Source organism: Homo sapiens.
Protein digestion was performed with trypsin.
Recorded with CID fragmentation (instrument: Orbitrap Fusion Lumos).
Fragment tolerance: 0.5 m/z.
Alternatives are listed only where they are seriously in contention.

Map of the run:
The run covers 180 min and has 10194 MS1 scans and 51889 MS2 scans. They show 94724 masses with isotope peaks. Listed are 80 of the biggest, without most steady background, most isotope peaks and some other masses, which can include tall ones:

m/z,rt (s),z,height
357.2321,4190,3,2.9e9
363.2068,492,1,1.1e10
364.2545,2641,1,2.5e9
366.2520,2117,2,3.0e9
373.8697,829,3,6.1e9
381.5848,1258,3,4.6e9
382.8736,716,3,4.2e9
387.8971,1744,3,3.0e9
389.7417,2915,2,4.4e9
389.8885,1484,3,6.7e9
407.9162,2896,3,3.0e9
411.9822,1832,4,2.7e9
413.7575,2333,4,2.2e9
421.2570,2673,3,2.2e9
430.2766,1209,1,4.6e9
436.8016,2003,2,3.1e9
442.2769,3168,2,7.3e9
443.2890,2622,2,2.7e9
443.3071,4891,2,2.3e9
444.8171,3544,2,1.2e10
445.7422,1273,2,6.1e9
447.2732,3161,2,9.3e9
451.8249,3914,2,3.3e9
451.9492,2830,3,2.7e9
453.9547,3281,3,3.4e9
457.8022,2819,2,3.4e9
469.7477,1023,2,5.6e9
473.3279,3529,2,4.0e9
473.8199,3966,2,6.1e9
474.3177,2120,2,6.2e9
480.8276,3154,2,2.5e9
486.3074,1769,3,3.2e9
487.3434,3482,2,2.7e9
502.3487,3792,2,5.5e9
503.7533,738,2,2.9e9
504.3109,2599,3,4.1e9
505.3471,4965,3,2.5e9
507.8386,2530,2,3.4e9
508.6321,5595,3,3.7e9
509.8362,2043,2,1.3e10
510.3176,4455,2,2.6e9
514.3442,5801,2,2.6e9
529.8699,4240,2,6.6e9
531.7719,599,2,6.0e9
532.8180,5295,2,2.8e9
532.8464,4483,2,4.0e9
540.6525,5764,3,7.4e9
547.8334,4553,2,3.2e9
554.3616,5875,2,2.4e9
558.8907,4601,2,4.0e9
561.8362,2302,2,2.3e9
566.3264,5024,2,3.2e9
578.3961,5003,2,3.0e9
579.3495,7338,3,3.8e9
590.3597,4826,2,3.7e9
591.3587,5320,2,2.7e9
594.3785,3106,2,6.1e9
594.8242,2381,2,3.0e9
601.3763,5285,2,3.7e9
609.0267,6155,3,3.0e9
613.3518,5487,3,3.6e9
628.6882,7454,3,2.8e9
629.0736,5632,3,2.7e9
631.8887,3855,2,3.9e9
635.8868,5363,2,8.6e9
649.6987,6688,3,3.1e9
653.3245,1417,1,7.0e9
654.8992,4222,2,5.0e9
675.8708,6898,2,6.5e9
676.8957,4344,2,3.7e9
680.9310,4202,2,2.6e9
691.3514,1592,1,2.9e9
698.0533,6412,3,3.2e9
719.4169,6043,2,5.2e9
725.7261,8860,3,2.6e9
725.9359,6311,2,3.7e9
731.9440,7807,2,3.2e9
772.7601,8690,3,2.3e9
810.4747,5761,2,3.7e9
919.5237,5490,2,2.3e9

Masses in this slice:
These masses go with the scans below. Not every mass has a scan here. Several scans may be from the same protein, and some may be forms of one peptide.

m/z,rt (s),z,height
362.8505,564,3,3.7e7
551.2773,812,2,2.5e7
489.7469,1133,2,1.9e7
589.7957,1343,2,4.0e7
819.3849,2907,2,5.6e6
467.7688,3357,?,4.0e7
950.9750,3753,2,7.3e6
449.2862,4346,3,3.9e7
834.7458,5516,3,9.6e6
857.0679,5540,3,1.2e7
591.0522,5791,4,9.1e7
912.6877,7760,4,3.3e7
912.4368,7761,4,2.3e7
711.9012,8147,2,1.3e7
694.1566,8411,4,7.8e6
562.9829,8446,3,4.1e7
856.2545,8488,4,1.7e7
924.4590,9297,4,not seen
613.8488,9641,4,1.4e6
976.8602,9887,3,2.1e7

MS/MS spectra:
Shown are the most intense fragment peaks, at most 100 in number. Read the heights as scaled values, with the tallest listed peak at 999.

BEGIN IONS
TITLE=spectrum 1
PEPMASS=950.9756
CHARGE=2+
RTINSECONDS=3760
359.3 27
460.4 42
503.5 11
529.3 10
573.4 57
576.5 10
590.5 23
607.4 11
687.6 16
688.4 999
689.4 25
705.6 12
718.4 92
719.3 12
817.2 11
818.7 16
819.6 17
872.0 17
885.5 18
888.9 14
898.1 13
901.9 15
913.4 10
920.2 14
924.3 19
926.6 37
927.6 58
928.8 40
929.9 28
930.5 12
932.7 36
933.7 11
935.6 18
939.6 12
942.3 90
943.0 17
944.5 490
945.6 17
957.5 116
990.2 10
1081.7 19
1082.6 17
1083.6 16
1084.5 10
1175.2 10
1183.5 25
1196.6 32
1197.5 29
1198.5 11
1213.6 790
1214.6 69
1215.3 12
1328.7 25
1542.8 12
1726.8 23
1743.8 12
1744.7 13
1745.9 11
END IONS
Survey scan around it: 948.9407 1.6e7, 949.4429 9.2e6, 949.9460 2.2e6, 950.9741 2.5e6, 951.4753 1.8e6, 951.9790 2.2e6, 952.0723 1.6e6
Matches:
  [TMT6plex]-ETLDPGDPETNNTIR [confident]
Source protein: Pre-mRNA-processing factor 39 (PRPF39, Q86UA1)
Peak identities:
359.3  b1
460.4  b2
573.4  b3
688.4  b4
689.4  b4 iso1
718.4  y6
719.3  y6 iso1
926.6  y8-H2O
927.6  y8-NH3
942.3  parent-H2O(2+)
944.5  y8
945.6  y8 iso1
957.5  b7
1183.5  b9
1196.6  y11-NH3
1197.5  y11-NH3 iso1
1213.6  y11
1214.6  y11 iso1
1328.7  y12
1726.8  b14

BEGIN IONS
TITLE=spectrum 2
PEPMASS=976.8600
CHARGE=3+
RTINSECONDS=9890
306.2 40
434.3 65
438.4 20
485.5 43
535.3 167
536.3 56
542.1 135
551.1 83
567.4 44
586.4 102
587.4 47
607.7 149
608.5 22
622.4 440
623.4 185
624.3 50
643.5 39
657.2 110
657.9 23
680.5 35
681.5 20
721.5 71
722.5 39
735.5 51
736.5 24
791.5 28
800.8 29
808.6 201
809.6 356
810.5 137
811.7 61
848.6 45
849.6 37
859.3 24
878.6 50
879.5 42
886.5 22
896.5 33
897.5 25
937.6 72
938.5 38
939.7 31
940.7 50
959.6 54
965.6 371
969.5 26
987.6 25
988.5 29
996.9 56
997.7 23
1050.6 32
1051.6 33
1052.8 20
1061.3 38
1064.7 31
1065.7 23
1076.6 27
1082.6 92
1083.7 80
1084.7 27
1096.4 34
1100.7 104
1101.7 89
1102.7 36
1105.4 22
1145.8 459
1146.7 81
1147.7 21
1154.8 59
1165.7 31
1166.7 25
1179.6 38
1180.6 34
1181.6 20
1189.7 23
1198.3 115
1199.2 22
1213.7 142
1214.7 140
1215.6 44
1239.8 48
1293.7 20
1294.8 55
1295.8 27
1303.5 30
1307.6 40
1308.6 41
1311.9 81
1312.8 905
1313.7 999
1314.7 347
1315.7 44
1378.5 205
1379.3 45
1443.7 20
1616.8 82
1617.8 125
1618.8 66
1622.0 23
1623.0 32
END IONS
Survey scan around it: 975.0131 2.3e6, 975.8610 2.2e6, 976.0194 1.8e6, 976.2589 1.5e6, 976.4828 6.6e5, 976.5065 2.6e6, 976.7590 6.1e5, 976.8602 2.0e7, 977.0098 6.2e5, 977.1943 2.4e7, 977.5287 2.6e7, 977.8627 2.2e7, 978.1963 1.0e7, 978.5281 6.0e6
Matches:
  [TMT6plex]-NWINETILVPLVQEIESVSTQMR [confident]
Source protein: Transmembrane protein 209 (TMEM209, Q96SK2)
Peak identities:
306.2  y2
434.3  y3
535.3  y4
536.3  y4 iso1
551.1  b7(2+)
607.7  b8(2+)
622.4  y5
623.4  y5 iso1
643.5  b3
657.2  b9(2+)
721.5  y6
722.5  y6 iso1
808.6  y7
886.5  b5
937.6  y8
938.5  y8 iso1
987.6  b6
1050.6  y9
1082.6  b7-H2O
1100.7  b7
1101.7  b7 iso1
1179.6  y10
1180.6  y10 iso1
1213.7  b8
1294.8  b9-H2O
1307.6  y11
1308.6  y11 iso1
1312.8  b9
1616.8  y14
1622.0  b12

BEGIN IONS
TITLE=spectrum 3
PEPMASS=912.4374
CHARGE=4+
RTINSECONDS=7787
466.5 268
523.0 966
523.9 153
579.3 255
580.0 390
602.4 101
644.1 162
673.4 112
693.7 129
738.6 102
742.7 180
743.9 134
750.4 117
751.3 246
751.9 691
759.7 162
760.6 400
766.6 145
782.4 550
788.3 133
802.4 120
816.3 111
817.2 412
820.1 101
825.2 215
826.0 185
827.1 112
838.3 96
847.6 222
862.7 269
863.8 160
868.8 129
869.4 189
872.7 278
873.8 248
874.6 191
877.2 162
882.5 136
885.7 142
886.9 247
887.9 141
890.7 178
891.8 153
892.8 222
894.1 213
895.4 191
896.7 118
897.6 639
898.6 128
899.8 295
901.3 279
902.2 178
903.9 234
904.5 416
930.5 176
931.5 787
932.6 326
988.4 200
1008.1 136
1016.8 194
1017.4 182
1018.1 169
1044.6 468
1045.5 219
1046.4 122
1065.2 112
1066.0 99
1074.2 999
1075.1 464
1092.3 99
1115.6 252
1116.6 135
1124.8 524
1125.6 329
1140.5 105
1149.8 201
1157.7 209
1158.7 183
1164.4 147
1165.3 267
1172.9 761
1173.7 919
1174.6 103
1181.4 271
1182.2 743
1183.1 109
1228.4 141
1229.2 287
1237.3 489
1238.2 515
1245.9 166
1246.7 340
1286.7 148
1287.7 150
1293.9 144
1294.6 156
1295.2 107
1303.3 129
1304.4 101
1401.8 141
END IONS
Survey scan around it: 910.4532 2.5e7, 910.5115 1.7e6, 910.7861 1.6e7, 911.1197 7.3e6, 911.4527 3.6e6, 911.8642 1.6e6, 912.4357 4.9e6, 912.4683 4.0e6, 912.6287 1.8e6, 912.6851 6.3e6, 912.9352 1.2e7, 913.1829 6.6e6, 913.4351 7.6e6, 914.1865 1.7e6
Matches:
  [TMT6plex]-TAAEAEEILENTNGDDLIEDDEMEGISHK[TMT6plex] [confident]
Source protein: HEAT repeat-containing protein 3 (HEATR3, Q7Z4Q2)
Peak identities:
602.4  b4
673.4  b5
802.4  b6
930.5  y14(2+)
931.5  b7
932.6  b7 iso1
1044.6  b8
1045.5  b8 iso1
1157.7  b9
1158.7  b9 iso1
1181.4  y19(2+)
1245.9  y20(2+)
1286.7  b10
1287.7  b10 iso1

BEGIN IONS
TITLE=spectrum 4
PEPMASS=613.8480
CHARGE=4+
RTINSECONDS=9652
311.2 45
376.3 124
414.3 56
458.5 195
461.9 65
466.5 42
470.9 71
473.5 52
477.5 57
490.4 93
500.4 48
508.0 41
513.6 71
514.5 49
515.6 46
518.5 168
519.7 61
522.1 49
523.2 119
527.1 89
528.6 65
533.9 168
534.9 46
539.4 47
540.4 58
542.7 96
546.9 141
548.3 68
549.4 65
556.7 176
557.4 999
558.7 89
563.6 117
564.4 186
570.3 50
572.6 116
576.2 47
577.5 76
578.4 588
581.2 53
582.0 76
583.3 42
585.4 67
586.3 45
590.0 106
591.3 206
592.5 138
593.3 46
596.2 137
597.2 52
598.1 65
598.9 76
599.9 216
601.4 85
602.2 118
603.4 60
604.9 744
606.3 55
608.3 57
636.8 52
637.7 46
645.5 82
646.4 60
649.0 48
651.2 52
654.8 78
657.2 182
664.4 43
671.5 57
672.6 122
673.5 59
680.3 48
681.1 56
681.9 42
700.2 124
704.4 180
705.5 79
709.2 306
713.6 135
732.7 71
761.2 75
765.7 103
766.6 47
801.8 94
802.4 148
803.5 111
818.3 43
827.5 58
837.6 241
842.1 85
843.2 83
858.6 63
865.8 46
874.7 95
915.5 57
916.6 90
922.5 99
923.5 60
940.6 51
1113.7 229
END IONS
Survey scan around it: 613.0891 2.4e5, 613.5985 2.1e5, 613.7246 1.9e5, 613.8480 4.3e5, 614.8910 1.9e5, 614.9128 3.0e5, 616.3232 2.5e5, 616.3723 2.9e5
Matches:
  [TMT6plex]-SFLSEELGSEVLNLLTNK[TMT6plex] picked at isotope +1 [probable]
Source protein: Schlafen family member 5 (SLFN5, Q08AF3)
Peak identities:
376.3  y1
490.4  y2
572.6  y8(2+)
577.5  b3
591.3  y3
664.4  b4
704.4  y4
705.5  y4 iso1
709.2  y11(2+)
765.7  y12(2+)
874.7  b14(2+)
922.5  b6
923.5  b6 iso1

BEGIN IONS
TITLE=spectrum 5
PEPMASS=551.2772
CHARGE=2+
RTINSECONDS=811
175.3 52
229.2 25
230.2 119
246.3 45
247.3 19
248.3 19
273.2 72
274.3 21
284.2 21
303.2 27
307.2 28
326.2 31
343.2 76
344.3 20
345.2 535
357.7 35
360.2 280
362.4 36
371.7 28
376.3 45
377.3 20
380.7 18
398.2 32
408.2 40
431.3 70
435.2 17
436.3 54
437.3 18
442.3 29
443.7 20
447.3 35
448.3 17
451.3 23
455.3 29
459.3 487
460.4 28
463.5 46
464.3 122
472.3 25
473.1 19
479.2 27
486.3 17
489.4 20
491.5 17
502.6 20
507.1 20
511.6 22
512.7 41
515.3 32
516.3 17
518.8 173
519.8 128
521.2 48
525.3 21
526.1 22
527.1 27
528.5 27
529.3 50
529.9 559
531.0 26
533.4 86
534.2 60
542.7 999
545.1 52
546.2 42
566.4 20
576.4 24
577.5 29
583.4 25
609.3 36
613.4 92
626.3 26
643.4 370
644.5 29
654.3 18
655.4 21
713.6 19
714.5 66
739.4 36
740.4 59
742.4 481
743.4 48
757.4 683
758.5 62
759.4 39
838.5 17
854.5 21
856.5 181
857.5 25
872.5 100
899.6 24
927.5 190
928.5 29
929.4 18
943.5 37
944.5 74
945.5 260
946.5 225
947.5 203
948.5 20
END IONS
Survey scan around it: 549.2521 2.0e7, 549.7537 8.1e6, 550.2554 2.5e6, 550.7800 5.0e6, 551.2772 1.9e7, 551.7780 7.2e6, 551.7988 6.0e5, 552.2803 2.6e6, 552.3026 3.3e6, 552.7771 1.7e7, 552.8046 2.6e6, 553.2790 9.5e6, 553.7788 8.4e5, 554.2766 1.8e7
Matches:
  [TMT6plex]-DNPGENAR [confident]
Source protein: 3-hydroxy-3-methylglutaryl-coenzyme A reductase (HMGCR, P04035)
Peak identities:
175.3  y1
229.2  y2-NH3
246.3  y2
343.2  y3-NH3
345.2  b1
360.2  y3
431.3  a2
442.3  b2-NH3
459.3  b2
460.4  b2 iso1
472.3  y4-NH3
489.4  y4
542.7  parent-H2O(2+)
613.4  b4
626.3  y6-NH3
643.4  y6
644.5  y6 iso1
714.5  a5
739.4  y7-H2O
740.4  y7-NH3
742.4  b5
743.4  b5 iso1
757.4  y7
758.5  y7 iso1
856.5  b6
857.5  b6 iso1
927.5  b7
928.5  b7 iso1

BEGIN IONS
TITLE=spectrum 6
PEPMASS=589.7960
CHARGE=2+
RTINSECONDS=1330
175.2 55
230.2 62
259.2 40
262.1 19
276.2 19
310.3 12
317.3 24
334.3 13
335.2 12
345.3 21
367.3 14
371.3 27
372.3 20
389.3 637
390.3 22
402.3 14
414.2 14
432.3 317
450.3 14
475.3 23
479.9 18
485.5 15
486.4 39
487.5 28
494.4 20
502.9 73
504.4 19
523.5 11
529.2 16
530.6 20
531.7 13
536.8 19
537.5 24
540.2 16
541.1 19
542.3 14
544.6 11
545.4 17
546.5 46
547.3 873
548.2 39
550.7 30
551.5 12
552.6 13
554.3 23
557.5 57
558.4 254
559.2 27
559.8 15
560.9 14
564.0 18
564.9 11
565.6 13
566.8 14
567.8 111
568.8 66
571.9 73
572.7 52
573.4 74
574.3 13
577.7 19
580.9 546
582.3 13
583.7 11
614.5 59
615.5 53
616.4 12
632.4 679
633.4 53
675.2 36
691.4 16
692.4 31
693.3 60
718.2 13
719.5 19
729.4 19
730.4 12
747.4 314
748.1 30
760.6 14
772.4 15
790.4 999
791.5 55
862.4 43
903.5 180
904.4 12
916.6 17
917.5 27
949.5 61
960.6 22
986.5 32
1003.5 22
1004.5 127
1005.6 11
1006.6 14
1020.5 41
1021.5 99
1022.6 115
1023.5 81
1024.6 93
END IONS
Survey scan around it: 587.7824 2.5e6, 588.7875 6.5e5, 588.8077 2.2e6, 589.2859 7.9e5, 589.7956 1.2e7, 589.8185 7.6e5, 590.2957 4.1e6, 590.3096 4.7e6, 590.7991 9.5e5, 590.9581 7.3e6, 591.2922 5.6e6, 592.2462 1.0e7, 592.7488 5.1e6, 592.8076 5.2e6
Matches:
  [TMT6plex]-SDDQDLTR [confident]
Source protein: Mediator of RNA polymerase II transcription subunit 16 (MED16, Q9Y2X0)
Peak identities:
175.2  y1
259.2  y2-NH3
317.3  b1
371.3  y3-H2O
389.3  y3
390.3  y3 iso1
432.3  b2
547.3  b3
548.2  b3 iso1
580.9  parent-H2O(2+)
632.4  y5
633.4  y5 iso1
675.2  b4
747.4  y6
790.4  b5
791.5  b5 iso1
862.4  y7
903.5  b6
904.4  b6 iso1
986.5  b7-H2O
1004.5  b7
1005.6  b7 iso1

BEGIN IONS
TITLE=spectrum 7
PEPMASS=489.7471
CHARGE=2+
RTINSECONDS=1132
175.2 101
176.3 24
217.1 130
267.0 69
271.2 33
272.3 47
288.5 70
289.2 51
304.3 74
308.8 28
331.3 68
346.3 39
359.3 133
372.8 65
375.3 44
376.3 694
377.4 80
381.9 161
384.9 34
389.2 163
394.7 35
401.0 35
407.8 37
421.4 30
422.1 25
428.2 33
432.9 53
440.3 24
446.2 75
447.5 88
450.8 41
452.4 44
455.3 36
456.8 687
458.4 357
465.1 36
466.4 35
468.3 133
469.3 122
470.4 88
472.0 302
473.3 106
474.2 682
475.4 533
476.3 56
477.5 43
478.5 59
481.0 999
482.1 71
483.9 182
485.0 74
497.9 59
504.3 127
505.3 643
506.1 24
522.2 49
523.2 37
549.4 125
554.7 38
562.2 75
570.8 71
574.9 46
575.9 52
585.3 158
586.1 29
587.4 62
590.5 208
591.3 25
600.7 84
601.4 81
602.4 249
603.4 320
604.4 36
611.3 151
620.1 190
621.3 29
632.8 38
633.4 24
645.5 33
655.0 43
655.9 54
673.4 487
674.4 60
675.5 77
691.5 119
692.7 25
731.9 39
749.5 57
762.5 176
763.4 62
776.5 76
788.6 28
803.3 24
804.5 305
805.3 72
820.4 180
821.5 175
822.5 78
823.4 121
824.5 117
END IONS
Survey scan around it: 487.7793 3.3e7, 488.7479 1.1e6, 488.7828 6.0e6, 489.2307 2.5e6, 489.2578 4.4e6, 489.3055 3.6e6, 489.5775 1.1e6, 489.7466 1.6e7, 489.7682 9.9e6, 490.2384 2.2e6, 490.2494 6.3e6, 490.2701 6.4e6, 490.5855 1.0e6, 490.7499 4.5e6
Matches:
  [TMT6plex]-EDGAAMR [unlikely]
Source protein: Rho guanine nucleotide exchange factor 12 (ARHGEF12, Q9NZN5), if the peptide is right
Peak identities:
175.2  y1
331.3  a1
359.3  b1
474.2  b2
481.0  parent-H2O(2+)
505.3  y5
602.4  b4
673.4  b5
674.4  b5 iso1
804.5  b6
805.3  b6 iso1

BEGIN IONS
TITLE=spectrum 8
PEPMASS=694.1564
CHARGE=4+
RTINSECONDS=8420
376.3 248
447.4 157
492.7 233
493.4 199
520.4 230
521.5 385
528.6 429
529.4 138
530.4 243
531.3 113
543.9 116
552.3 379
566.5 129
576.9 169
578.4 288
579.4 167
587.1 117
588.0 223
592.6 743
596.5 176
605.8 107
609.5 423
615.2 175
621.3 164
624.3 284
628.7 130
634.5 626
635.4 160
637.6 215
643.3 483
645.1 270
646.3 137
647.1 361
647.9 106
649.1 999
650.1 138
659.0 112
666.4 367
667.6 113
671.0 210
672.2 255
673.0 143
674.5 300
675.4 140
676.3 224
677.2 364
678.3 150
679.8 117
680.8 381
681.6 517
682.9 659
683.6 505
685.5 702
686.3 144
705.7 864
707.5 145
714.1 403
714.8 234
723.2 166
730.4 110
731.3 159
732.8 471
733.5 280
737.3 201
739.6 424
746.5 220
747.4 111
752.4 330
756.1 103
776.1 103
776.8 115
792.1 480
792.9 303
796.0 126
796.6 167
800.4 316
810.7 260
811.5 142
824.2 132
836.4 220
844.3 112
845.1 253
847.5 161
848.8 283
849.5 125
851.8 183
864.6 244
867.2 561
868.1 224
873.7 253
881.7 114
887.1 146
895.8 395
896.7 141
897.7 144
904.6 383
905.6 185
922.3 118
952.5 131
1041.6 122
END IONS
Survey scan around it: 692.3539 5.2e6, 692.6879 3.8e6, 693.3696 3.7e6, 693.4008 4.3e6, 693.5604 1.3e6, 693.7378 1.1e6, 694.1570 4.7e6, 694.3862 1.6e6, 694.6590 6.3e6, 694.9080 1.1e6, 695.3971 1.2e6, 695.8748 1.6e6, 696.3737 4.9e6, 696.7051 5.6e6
Matches:
  [TMT6plex]-RDEQILAQLLPLLHGNVNGSK[TMT6plex] [confident]
Source protein: Chromatin assembly factor 1 subunit A (CHAF1A, Q13111)
Peak identities:
376.3  y1
520.4  y3
528.6  b7(2+)
592.6  b8(2+)
634.5  y4 or y10(2+)
643.3  b15(3+)
649.1  b9(2+)
682.9  y11(2+)
705.7  b10(2+)
733.5  y5
739.6  y12(2+)
752.4  b18(3+)
796.0  y13(2+)
800.4  b20(3+)
810.7  b12(2+)
847.5  y6
867.2  b13(2+)
895.8  y15(2+)
904.6  y7
905.6  y7 iso1
1041.6  y8

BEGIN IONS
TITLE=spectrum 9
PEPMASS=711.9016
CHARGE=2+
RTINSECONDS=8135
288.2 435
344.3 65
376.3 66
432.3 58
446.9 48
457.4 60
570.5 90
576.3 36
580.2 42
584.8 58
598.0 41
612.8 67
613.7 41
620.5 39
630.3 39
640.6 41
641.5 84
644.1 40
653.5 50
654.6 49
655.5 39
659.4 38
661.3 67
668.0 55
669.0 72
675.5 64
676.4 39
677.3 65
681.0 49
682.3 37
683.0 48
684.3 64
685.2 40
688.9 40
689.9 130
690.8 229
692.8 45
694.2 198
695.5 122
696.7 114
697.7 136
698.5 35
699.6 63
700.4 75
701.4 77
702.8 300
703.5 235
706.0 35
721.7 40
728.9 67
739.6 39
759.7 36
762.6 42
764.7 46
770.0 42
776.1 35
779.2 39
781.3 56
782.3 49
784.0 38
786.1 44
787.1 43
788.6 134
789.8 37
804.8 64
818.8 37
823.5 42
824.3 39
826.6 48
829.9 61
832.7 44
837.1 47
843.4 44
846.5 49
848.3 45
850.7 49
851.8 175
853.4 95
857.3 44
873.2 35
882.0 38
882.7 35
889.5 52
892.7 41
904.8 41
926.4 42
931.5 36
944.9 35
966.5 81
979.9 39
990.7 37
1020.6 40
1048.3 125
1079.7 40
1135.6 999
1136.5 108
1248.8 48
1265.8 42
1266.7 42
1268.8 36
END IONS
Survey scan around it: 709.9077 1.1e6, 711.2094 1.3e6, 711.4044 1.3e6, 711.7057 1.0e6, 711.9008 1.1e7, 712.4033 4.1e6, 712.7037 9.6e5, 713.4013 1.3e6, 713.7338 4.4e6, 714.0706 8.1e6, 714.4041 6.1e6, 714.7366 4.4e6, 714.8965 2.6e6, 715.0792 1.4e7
Matches:
  [TMT6plex]-NLIAFTMDLR [confident]
Source protein: Mediator of RNA polymerase II transcription subunit 16 (MED16, Q9Y2X0)
Peak identities:
288.2  y2
344.3  b1
570.5  b3
641.5  b4
702.8  parent-H2O(2+)
788.6  b5
853.4  y7
889.5  b6
966.5  y8
1020.6  b7
1079.7  y9
1135.6  b8
1136.5  b8 iso1
1248.8  b9

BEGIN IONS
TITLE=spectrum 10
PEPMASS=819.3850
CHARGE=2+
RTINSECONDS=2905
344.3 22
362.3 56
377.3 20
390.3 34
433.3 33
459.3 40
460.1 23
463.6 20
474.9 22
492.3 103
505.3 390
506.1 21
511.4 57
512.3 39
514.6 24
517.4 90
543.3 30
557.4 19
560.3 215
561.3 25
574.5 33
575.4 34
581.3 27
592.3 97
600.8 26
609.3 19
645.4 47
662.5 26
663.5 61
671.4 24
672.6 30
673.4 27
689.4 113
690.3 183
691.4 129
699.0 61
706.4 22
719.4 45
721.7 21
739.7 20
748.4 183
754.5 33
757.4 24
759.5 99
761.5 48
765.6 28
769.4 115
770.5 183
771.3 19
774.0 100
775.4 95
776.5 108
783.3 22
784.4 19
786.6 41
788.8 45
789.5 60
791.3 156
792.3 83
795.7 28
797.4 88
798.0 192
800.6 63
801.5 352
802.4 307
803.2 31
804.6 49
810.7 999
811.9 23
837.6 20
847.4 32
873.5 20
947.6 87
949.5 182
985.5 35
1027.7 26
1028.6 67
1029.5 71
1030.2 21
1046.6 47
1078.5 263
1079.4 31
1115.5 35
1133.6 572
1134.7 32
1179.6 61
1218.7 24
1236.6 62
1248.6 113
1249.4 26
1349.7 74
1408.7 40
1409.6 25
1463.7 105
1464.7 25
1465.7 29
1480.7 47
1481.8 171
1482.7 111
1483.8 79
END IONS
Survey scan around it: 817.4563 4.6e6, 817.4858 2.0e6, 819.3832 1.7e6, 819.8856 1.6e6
Matches:
  [TMT6plex]-C[Carbamidomethyl]DSVEEETGINR [confident]
Source protein: 3-hydroxy-3-methylglutaryl-coenzyme A reductase (HMGCR, P04035)
Peak identities:
362.3  a1
390.3  b1
459.3  y4
505.3  b2
506.1  b2 iso1
543.3  y5-NH3
560.3  y5
561.3  y5 iso1
592.3  b3
671.4  y6-H2O
689.4  y6
691.4  b4
801.5  y7-NH3
810.7  parent-H2O(2+)
947.6  y8
949.5  b6
1029.5  y9-NH3
1046.6  y9
1078.5  b7
1079.4  b7 iso1
1115.5  y10-H2O
1133.6  y10
1134.7  y10 iso1
1179.6  b8
1236.6  b9
1248.6  y11
1349.7  b10
1463.7  b11
1464.7  b11 iso1

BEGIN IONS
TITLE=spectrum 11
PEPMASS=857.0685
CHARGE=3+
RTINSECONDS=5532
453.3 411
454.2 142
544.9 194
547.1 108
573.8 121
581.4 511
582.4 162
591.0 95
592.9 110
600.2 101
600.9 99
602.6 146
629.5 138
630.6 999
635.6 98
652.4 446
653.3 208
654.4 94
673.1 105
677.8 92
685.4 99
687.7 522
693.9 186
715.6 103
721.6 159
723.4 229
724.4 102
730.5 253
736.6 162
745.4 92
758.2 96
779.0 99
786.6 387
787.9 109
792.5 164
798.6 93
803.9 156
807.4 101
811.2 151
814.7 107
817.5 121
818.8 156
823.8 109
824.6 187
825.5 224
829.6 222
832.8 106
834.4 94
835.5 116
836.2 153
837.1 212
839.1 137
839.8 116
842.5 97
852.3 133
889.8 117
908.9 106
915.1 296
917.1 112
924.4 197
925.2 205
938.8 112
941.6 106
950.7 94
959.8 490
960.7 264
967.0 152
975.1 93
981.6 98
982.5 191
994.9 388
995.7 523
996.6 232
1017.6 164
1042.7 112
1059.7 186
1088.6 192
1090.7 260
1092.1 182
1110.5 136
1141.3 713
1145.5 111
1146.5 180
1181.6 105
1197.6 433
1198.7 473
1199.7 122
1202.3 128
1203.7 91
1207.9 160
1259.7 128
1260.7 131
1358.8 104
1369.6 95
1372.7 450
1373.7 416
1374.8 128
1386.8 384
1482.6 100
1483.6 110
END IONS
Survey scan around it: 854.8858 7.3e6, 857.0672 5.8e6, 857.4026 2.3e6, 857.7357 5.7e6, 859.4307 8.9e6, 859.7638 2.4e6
Matches:
  [Acetyl]-MVEK[TMT6plex]EEAGGGISEEEAAQYDR [confident]
Source protein: SUMO-activating enzyme subunit 1 (SAE1, Q9UBE0)
Peak identities:
453.3  y3
454.2  y3 iso1
544.9  b7(2+)
581.4  y4
582.4  y4 iso1
630.6  b10(2+)
652.4  y5
653.3  y5 iso1
723.4  y6
724.4  y6 iso1
730.5  b12(2+)
835.5  y7-NH3
959.8  b16(2+)
981.6  y8
994.9  b17(2+)
1017.6  b6
1088.6  b7
1110.5  y9
1145.5  b8
1197.6  y10
1259.7  b10
1372.7  b11
1373.7  b11 iso1

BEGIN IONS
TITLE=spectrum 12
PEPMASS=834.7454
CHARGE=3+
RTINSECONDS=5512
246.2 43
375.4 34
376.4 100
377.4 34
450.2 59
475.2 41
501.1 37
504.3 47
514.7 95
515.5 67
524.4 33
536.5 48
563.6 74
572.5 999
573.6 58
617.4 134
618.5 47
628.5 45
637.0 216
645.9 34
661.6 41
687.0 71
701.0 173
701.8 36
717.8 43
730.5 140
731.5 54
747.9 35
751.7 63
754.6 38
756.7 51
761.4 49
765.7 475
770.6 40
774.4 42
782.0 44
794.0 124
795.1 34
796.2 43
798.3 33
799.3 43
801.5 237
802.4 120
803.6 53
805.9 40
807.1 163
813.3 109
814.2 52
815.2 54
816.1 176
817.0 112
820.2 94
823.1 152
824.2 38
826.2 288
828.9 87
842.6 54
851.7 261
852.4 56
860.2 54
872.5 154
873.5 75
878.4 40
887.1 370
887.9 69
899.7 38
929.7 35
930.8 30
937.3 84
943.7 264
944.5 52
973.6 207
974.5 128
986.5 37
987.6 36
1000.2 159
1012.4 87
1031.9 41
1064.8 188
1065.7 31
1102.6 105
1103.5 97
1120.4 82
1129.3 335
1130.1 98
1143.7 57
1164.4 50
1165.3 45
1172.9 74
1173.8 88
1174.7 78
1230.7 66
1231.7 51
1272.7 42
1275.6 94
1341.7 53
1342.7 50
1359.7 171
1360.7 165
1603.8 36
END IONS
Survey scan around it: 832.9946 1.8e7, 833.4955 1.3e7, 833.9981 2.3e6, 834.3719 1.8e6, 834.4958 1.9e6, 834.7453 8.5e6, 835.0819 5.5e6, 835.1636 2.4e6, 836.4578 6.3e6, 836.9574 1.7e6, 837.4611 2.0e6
Matches:
  [TMT6plex]-RQQQEEDEQETAALLEEAR [confident]
Source protein: Splicing factor YJU2 (YJU2, Q9BW85)
Peak identities:
246.2  y2
375.4  y3
504.3  y4
514.7  b6(2+)
572.5  b7(2+)
617.4  y5
618.5  y5 iso1
637.0  b8(2+)
701.0  b9(2+)
730.5  y6
731.5  y6 iso1
765.7  b10(2+)
770.6  b4
801.5  y7
807.1  b11-H2O(2+)
816.1  b11(2+)
828.9  parent-H2O(3+)
851.7  b12(2+)
872.5  y8
873.5  y8 iso1
887.1  b13(2+)
943.7  b14(2+)
973.6  y9
974.5  y9 iso1
1000.2  b15(2+)
1064.8  b16(2+)
1102.6  y10
1129.3  b17(2+)
1143.7  b7
1230.7  y11
1231.7  y11 iso1
1272.7  b8
1341.7  y12-H2O
1359.7  y12
1360.7  y12 iso1
1603.8  y14

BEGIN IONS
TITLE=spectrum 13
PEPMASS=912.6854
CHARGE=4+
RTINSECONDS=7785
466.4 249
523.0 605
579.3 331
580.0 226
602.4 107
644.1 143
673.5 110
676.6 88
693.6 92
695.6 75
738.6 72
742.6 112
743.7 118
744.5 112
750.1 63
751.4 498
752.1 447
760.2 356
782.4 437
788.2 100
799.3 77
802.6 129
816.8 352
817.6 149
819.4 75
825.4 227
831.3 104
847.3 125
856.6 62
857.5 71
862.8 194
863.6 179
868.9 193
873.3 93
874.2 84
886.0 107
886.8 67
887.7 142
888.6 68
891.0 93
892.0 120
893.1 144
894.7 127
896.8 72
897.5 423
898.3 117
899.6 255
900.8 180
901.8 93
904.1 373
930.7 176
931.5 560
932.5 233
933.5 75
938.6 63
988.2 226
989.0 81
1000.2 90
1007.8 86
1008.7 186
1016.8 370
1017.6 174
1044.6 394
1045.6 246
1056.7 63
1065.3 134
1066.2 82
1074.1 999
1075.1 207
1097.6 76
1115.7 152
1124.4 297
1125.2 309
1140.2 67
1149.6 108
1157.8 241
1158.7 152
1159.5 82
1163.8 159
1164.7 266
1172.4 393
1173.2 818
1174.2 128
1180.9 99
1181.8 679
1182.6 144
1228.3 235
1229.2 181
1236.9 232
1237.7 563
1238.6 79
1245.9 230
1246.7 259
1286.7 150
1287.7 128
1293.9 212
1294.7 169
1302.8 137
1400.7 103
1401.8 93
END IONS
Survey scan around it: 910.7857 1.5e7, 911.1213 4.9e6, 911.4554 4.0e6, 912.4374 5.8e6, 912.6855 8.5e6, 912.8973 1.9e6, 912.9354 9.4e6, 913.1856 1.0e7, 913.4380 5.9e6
Against scan 3, the neutral mass is about 0.99 Da heavier. Recurring here: that scan's b5, b6, b7, b8, b9, b10, y14(2+) and y19(2+).
Matches:
  [TMT6plex]-TAAEAEEILENTN[Deamidated]GDDLIEDDEMEGISHK[TMT6plex] [possible]
Source protein: HEAT repeat-containing protein 3 (HEATR3, Q7Z4Q2), if the peptide is right
Peak identities:
602.4  b4
673.5  b5
760.2  y11(2+)
802.6  b6
816.8  y12(2+)
899.6  y6
900.8  y6 iso1
930.7  y14(2+)
931.5  b7
932.5  b7 iso1
988.2  y15(2+)
1016.8  y16(2+)
1044.6  b8
1045.6  b8 iso1
1056.7  b18-H2O(2+)
1074.1  y17(2+)
1157.8  b9
1158.7  b9 iso1
1181.8  y19(2+)
1286.7  b10
1287.7  b10 iso1
1302.8  y21(2+)
1400.7  b11
1401.8  b11 iso1

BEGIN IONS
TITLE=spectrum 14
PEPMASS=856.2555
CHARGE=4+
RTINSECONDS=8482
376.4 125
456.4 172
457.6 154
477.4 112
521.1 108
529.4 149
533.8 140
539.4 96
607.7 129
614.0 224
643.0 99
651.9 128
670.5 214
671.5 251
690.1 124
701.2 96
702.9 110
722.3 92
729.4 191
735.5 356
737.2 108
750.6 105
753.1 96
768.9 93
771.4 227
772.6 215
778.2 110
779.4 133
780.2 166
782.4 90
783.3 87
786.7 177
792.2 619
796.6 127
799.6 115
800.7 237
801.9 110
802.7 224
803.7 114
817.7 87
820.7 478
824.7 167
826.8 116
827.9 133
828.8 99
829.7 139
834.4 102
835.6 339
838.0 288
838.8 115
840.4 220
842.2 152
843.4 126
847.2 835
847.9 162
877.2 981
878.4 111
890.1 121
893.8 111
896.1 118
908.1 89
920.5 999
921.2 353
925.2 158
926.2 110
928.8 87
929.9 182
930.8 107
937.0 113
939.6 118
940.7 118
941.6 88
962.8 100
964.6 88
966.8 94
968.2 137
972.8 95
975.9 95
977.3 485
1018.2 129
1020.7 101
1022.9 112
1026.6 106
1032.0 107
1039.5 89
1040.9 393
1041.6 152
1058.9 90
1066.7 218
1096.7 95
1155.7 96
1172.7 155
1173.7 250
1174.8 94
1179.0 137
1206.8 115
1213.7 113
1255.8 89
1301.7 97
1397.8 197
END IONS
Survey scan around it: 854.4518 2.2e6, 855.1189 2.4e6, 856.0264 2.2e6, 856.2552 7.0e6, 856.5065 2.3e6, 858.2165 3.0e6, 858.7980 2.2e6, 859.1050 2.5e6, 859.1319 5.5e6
Matches:
  [TMT6plex]-EGLPVNNIFQQISPVVGDK[TMT6plex]QPTILK[TMT6plex] [confident]
Source protein: Mediator of RNA polymerase II transcription subunit 16 (MED16, Q9Y2X0)
Peak identities:
376.4  y1
529.4  b3
735.5  b11(2+)
792.2  b12(2+)
800.7  y5
835.6  b13(2+)
877.2  y12(2+)
920.5  y13(2+)
977.3  y14(2+)
1040.9  y15(2+)
1066.7  b8
1179.0  y17(2+)
1213.7  b9

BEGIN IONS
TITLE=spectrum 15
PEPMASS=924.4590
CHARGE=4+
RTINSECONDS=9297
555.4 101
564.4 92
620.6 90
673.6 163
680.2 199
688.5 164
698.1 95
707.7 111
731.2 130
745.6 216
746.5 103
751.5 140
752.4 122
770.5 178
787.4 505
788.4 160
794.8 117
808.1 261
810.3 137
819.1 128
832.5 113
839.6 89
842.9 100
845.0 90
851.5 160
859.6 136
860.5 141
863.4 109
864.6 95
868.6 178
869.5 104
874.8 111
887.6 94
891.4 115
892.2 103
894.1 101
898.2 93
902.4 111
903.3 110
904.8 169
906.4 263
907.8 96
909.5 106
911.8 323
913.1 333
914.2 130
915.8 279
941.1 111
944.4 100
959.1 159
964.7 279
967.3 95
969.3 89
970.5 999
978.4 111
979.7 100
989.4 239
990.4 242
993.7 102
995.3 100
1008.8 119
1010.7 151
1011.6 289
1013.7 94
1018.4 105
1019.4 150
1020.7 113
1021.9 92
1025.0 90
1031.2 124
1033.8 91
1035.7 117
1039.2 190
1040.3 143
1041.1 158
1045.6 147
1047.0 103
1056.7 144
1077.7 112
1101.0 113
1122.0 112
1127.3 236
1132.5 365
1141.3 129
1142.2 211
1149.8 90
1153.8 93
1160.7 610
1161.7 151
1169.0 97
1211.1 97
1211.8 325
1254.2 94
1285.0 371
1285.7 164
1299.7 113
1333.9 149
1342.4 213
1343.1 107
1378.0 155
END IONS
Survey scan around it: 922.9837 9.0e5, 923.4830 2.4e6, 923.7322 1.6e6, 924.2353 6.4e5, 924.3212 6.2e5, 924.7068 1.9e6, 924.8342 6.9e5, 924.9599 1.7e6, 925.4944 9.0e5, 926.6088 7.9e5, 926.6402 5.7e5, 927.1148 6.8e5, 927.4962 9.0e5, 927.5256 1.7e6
Matches:
  [TMT6plex]-TVENNPQDFTGWVYLLQYVEQENHLMAAR [confident]
Source protein: Pre-mRNA-processing factor 39 (PRPF39, Q86UA1)
Peak identities:
787.4  b5
788.4  b5 iso1
851.5  y14(2+)
941.1  b14(2+)
970.5  y24(3+)
1039.2  y17(2+)
1132.5  y18(2+)
1160.7  y19(2+)
1211.1  y20(2+)
1285.0  y21(2+)
1342.4  y22(2+)

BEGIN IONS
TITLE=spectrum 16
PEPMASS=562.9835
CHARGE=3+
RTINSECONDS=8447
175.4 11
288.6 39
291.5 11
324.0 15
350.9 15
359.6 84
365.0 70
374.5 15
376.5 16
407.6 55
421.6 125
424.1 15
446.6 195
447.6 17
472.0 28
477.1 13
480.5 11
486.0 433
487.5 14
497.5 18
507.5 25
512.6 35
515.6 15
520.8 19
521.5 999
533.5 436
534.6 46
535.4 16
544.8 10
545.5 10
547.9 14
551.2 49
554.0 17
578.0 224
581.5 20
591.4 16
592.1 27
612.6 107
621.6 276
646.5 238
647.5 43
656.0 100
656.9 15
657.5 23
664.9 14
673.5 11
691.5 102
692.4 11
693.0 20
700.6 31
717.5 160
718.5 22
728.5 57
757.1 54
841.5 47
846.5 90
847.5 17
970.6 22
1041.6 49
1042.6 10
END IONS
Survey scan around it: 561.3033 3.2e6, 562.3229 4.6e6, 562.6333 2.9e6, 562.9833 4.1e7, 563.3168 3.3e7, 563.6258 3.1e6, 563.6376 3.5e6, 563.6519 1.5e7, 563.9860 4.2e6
Matches:
  [TMT6plex]-HVDFLEAISSALR [confident]
Source protein: HEAT repeat-containing protein 3 (HEATR3, Q7Z4Q2)
Peak identities:
359.6  y7(2+) or y3
365.0  b4(2+)
421.6  b5(2+)
446.6  y4
447.6  y4 iso1
486.0  b6(2+)
512.6  b7-H2O(2+)
521.5  b7(2+)
533.5  y5
534.6  y5 iso1
578.0  b8(2+)
612.6  b9-H2O(2+)
621.6  b9(2+)
646.5  y6
647.5  y6 iso1
656.0  b10-H2O(2+)
691.5  b11-H2O(2+)
717.5  y7
718.5  y7 iso1
728.5  b4
757.1  b12(2+)
841.5  b5
846.5  y8
847.5  y8 iso1
970.6  b6
1041.6  b7
1042.6  b7 iso1

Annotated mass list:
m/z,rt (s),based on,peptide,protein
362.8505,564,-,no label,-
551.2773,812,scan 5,[TMT6plex]-DNPGENAR,HMGCR
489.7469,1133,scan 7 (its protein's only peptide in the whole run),[TMT6plex]-EDGAAMR (only a guess),"ARHGEF12, if the peptide is right (rests on one peptide)"
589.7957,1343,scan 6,[TMT6plex]-SDDQDLTR,MED16
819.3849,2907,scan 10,[TMT6plex]-C[Carbamidomethyl]DSVEEETGINR,HMGCR
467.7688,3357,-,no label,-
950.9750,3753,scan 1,[TMT6plex]-ETLDPGDPETNNTIR,PRPF39
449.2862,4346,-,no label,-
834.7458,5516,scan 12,[TMT6plex]-RQQQEEDEQETAALLEEAR,YJU2
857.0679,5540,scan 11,[Acetyl]-MVEK[TMT6plex]EEAGGGISEEEAAQYDR,SAE1
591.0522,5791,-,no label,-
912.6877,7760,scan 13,[TMT6plex]-TAAEAEEILENTN[Deamidated]GDDLIEDDEMEGISHK[TMT6plex] (uncertain),"HEATR3, if the peptide is right"
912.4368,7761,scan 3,[TMT6plex]-TAAEAEEILENTNGDDLIEDDEMEGISHK[TMT6plex],HEATR3
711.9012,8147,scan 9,[TMT6plex]-NLIAFTMDLR,MED16
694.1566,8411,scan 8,[TMT6plex]-RDEQILAQLLPLLHGNVNGSK[TMT6plex],CHAF1A
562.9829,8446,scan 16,[TMT6plex]-HVDFLEAISSALR,HEATR3
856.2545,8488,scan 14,[TMT6plex]-EGLPVNNIFQQISPVVGDK[TMT6plex]QPTILK[TMT6plex],MED16
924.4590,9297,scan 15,[TMT6plex]-TVENNPQDFTGWVYLLQYVEQENHLMAAR,PRPF39
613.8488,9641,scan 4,[TMT6plex]-SFLSEELGSEVLNLLTNK[TMT6plex] picked at isotope +1,SLFN5
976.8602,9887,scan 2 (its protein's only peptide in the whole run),[TMT6plex]-NWINETILVPLVQEIESVSTQMR,TMEM209 (rests on one peptide)

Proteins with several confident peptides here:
- Scans 1 and 15: 2 peptides of Pre-mRNA-processing factor 39 (PRPF39, Q86UA1). These scans cover residues 87-115 and 175-189 of its 669 residues.
- Scans 3 and 16: 2 peptides of HEAT repeat-containing protein 3 (HEATR3, Q7Z4Q2). These scans cover residues 305-333 and 508-520 of its 680 residues. Scan 13 may belong here too.
- Scans 5 and 10: 2 peptides of 3-hydroxy-3-methylglutaryl-coenzyme A reductase (HMGCR, P04035). These scans cover residues 382-393 and 829-836 of its 888 residues.
- Scans 6, 9 and 14: 3 peptides of Mediator of RNA polymerase II transcription subunit 16 (MED16, Q9Y2X0). These scans cover residues 43-60 and 314-338 of its 877 residues.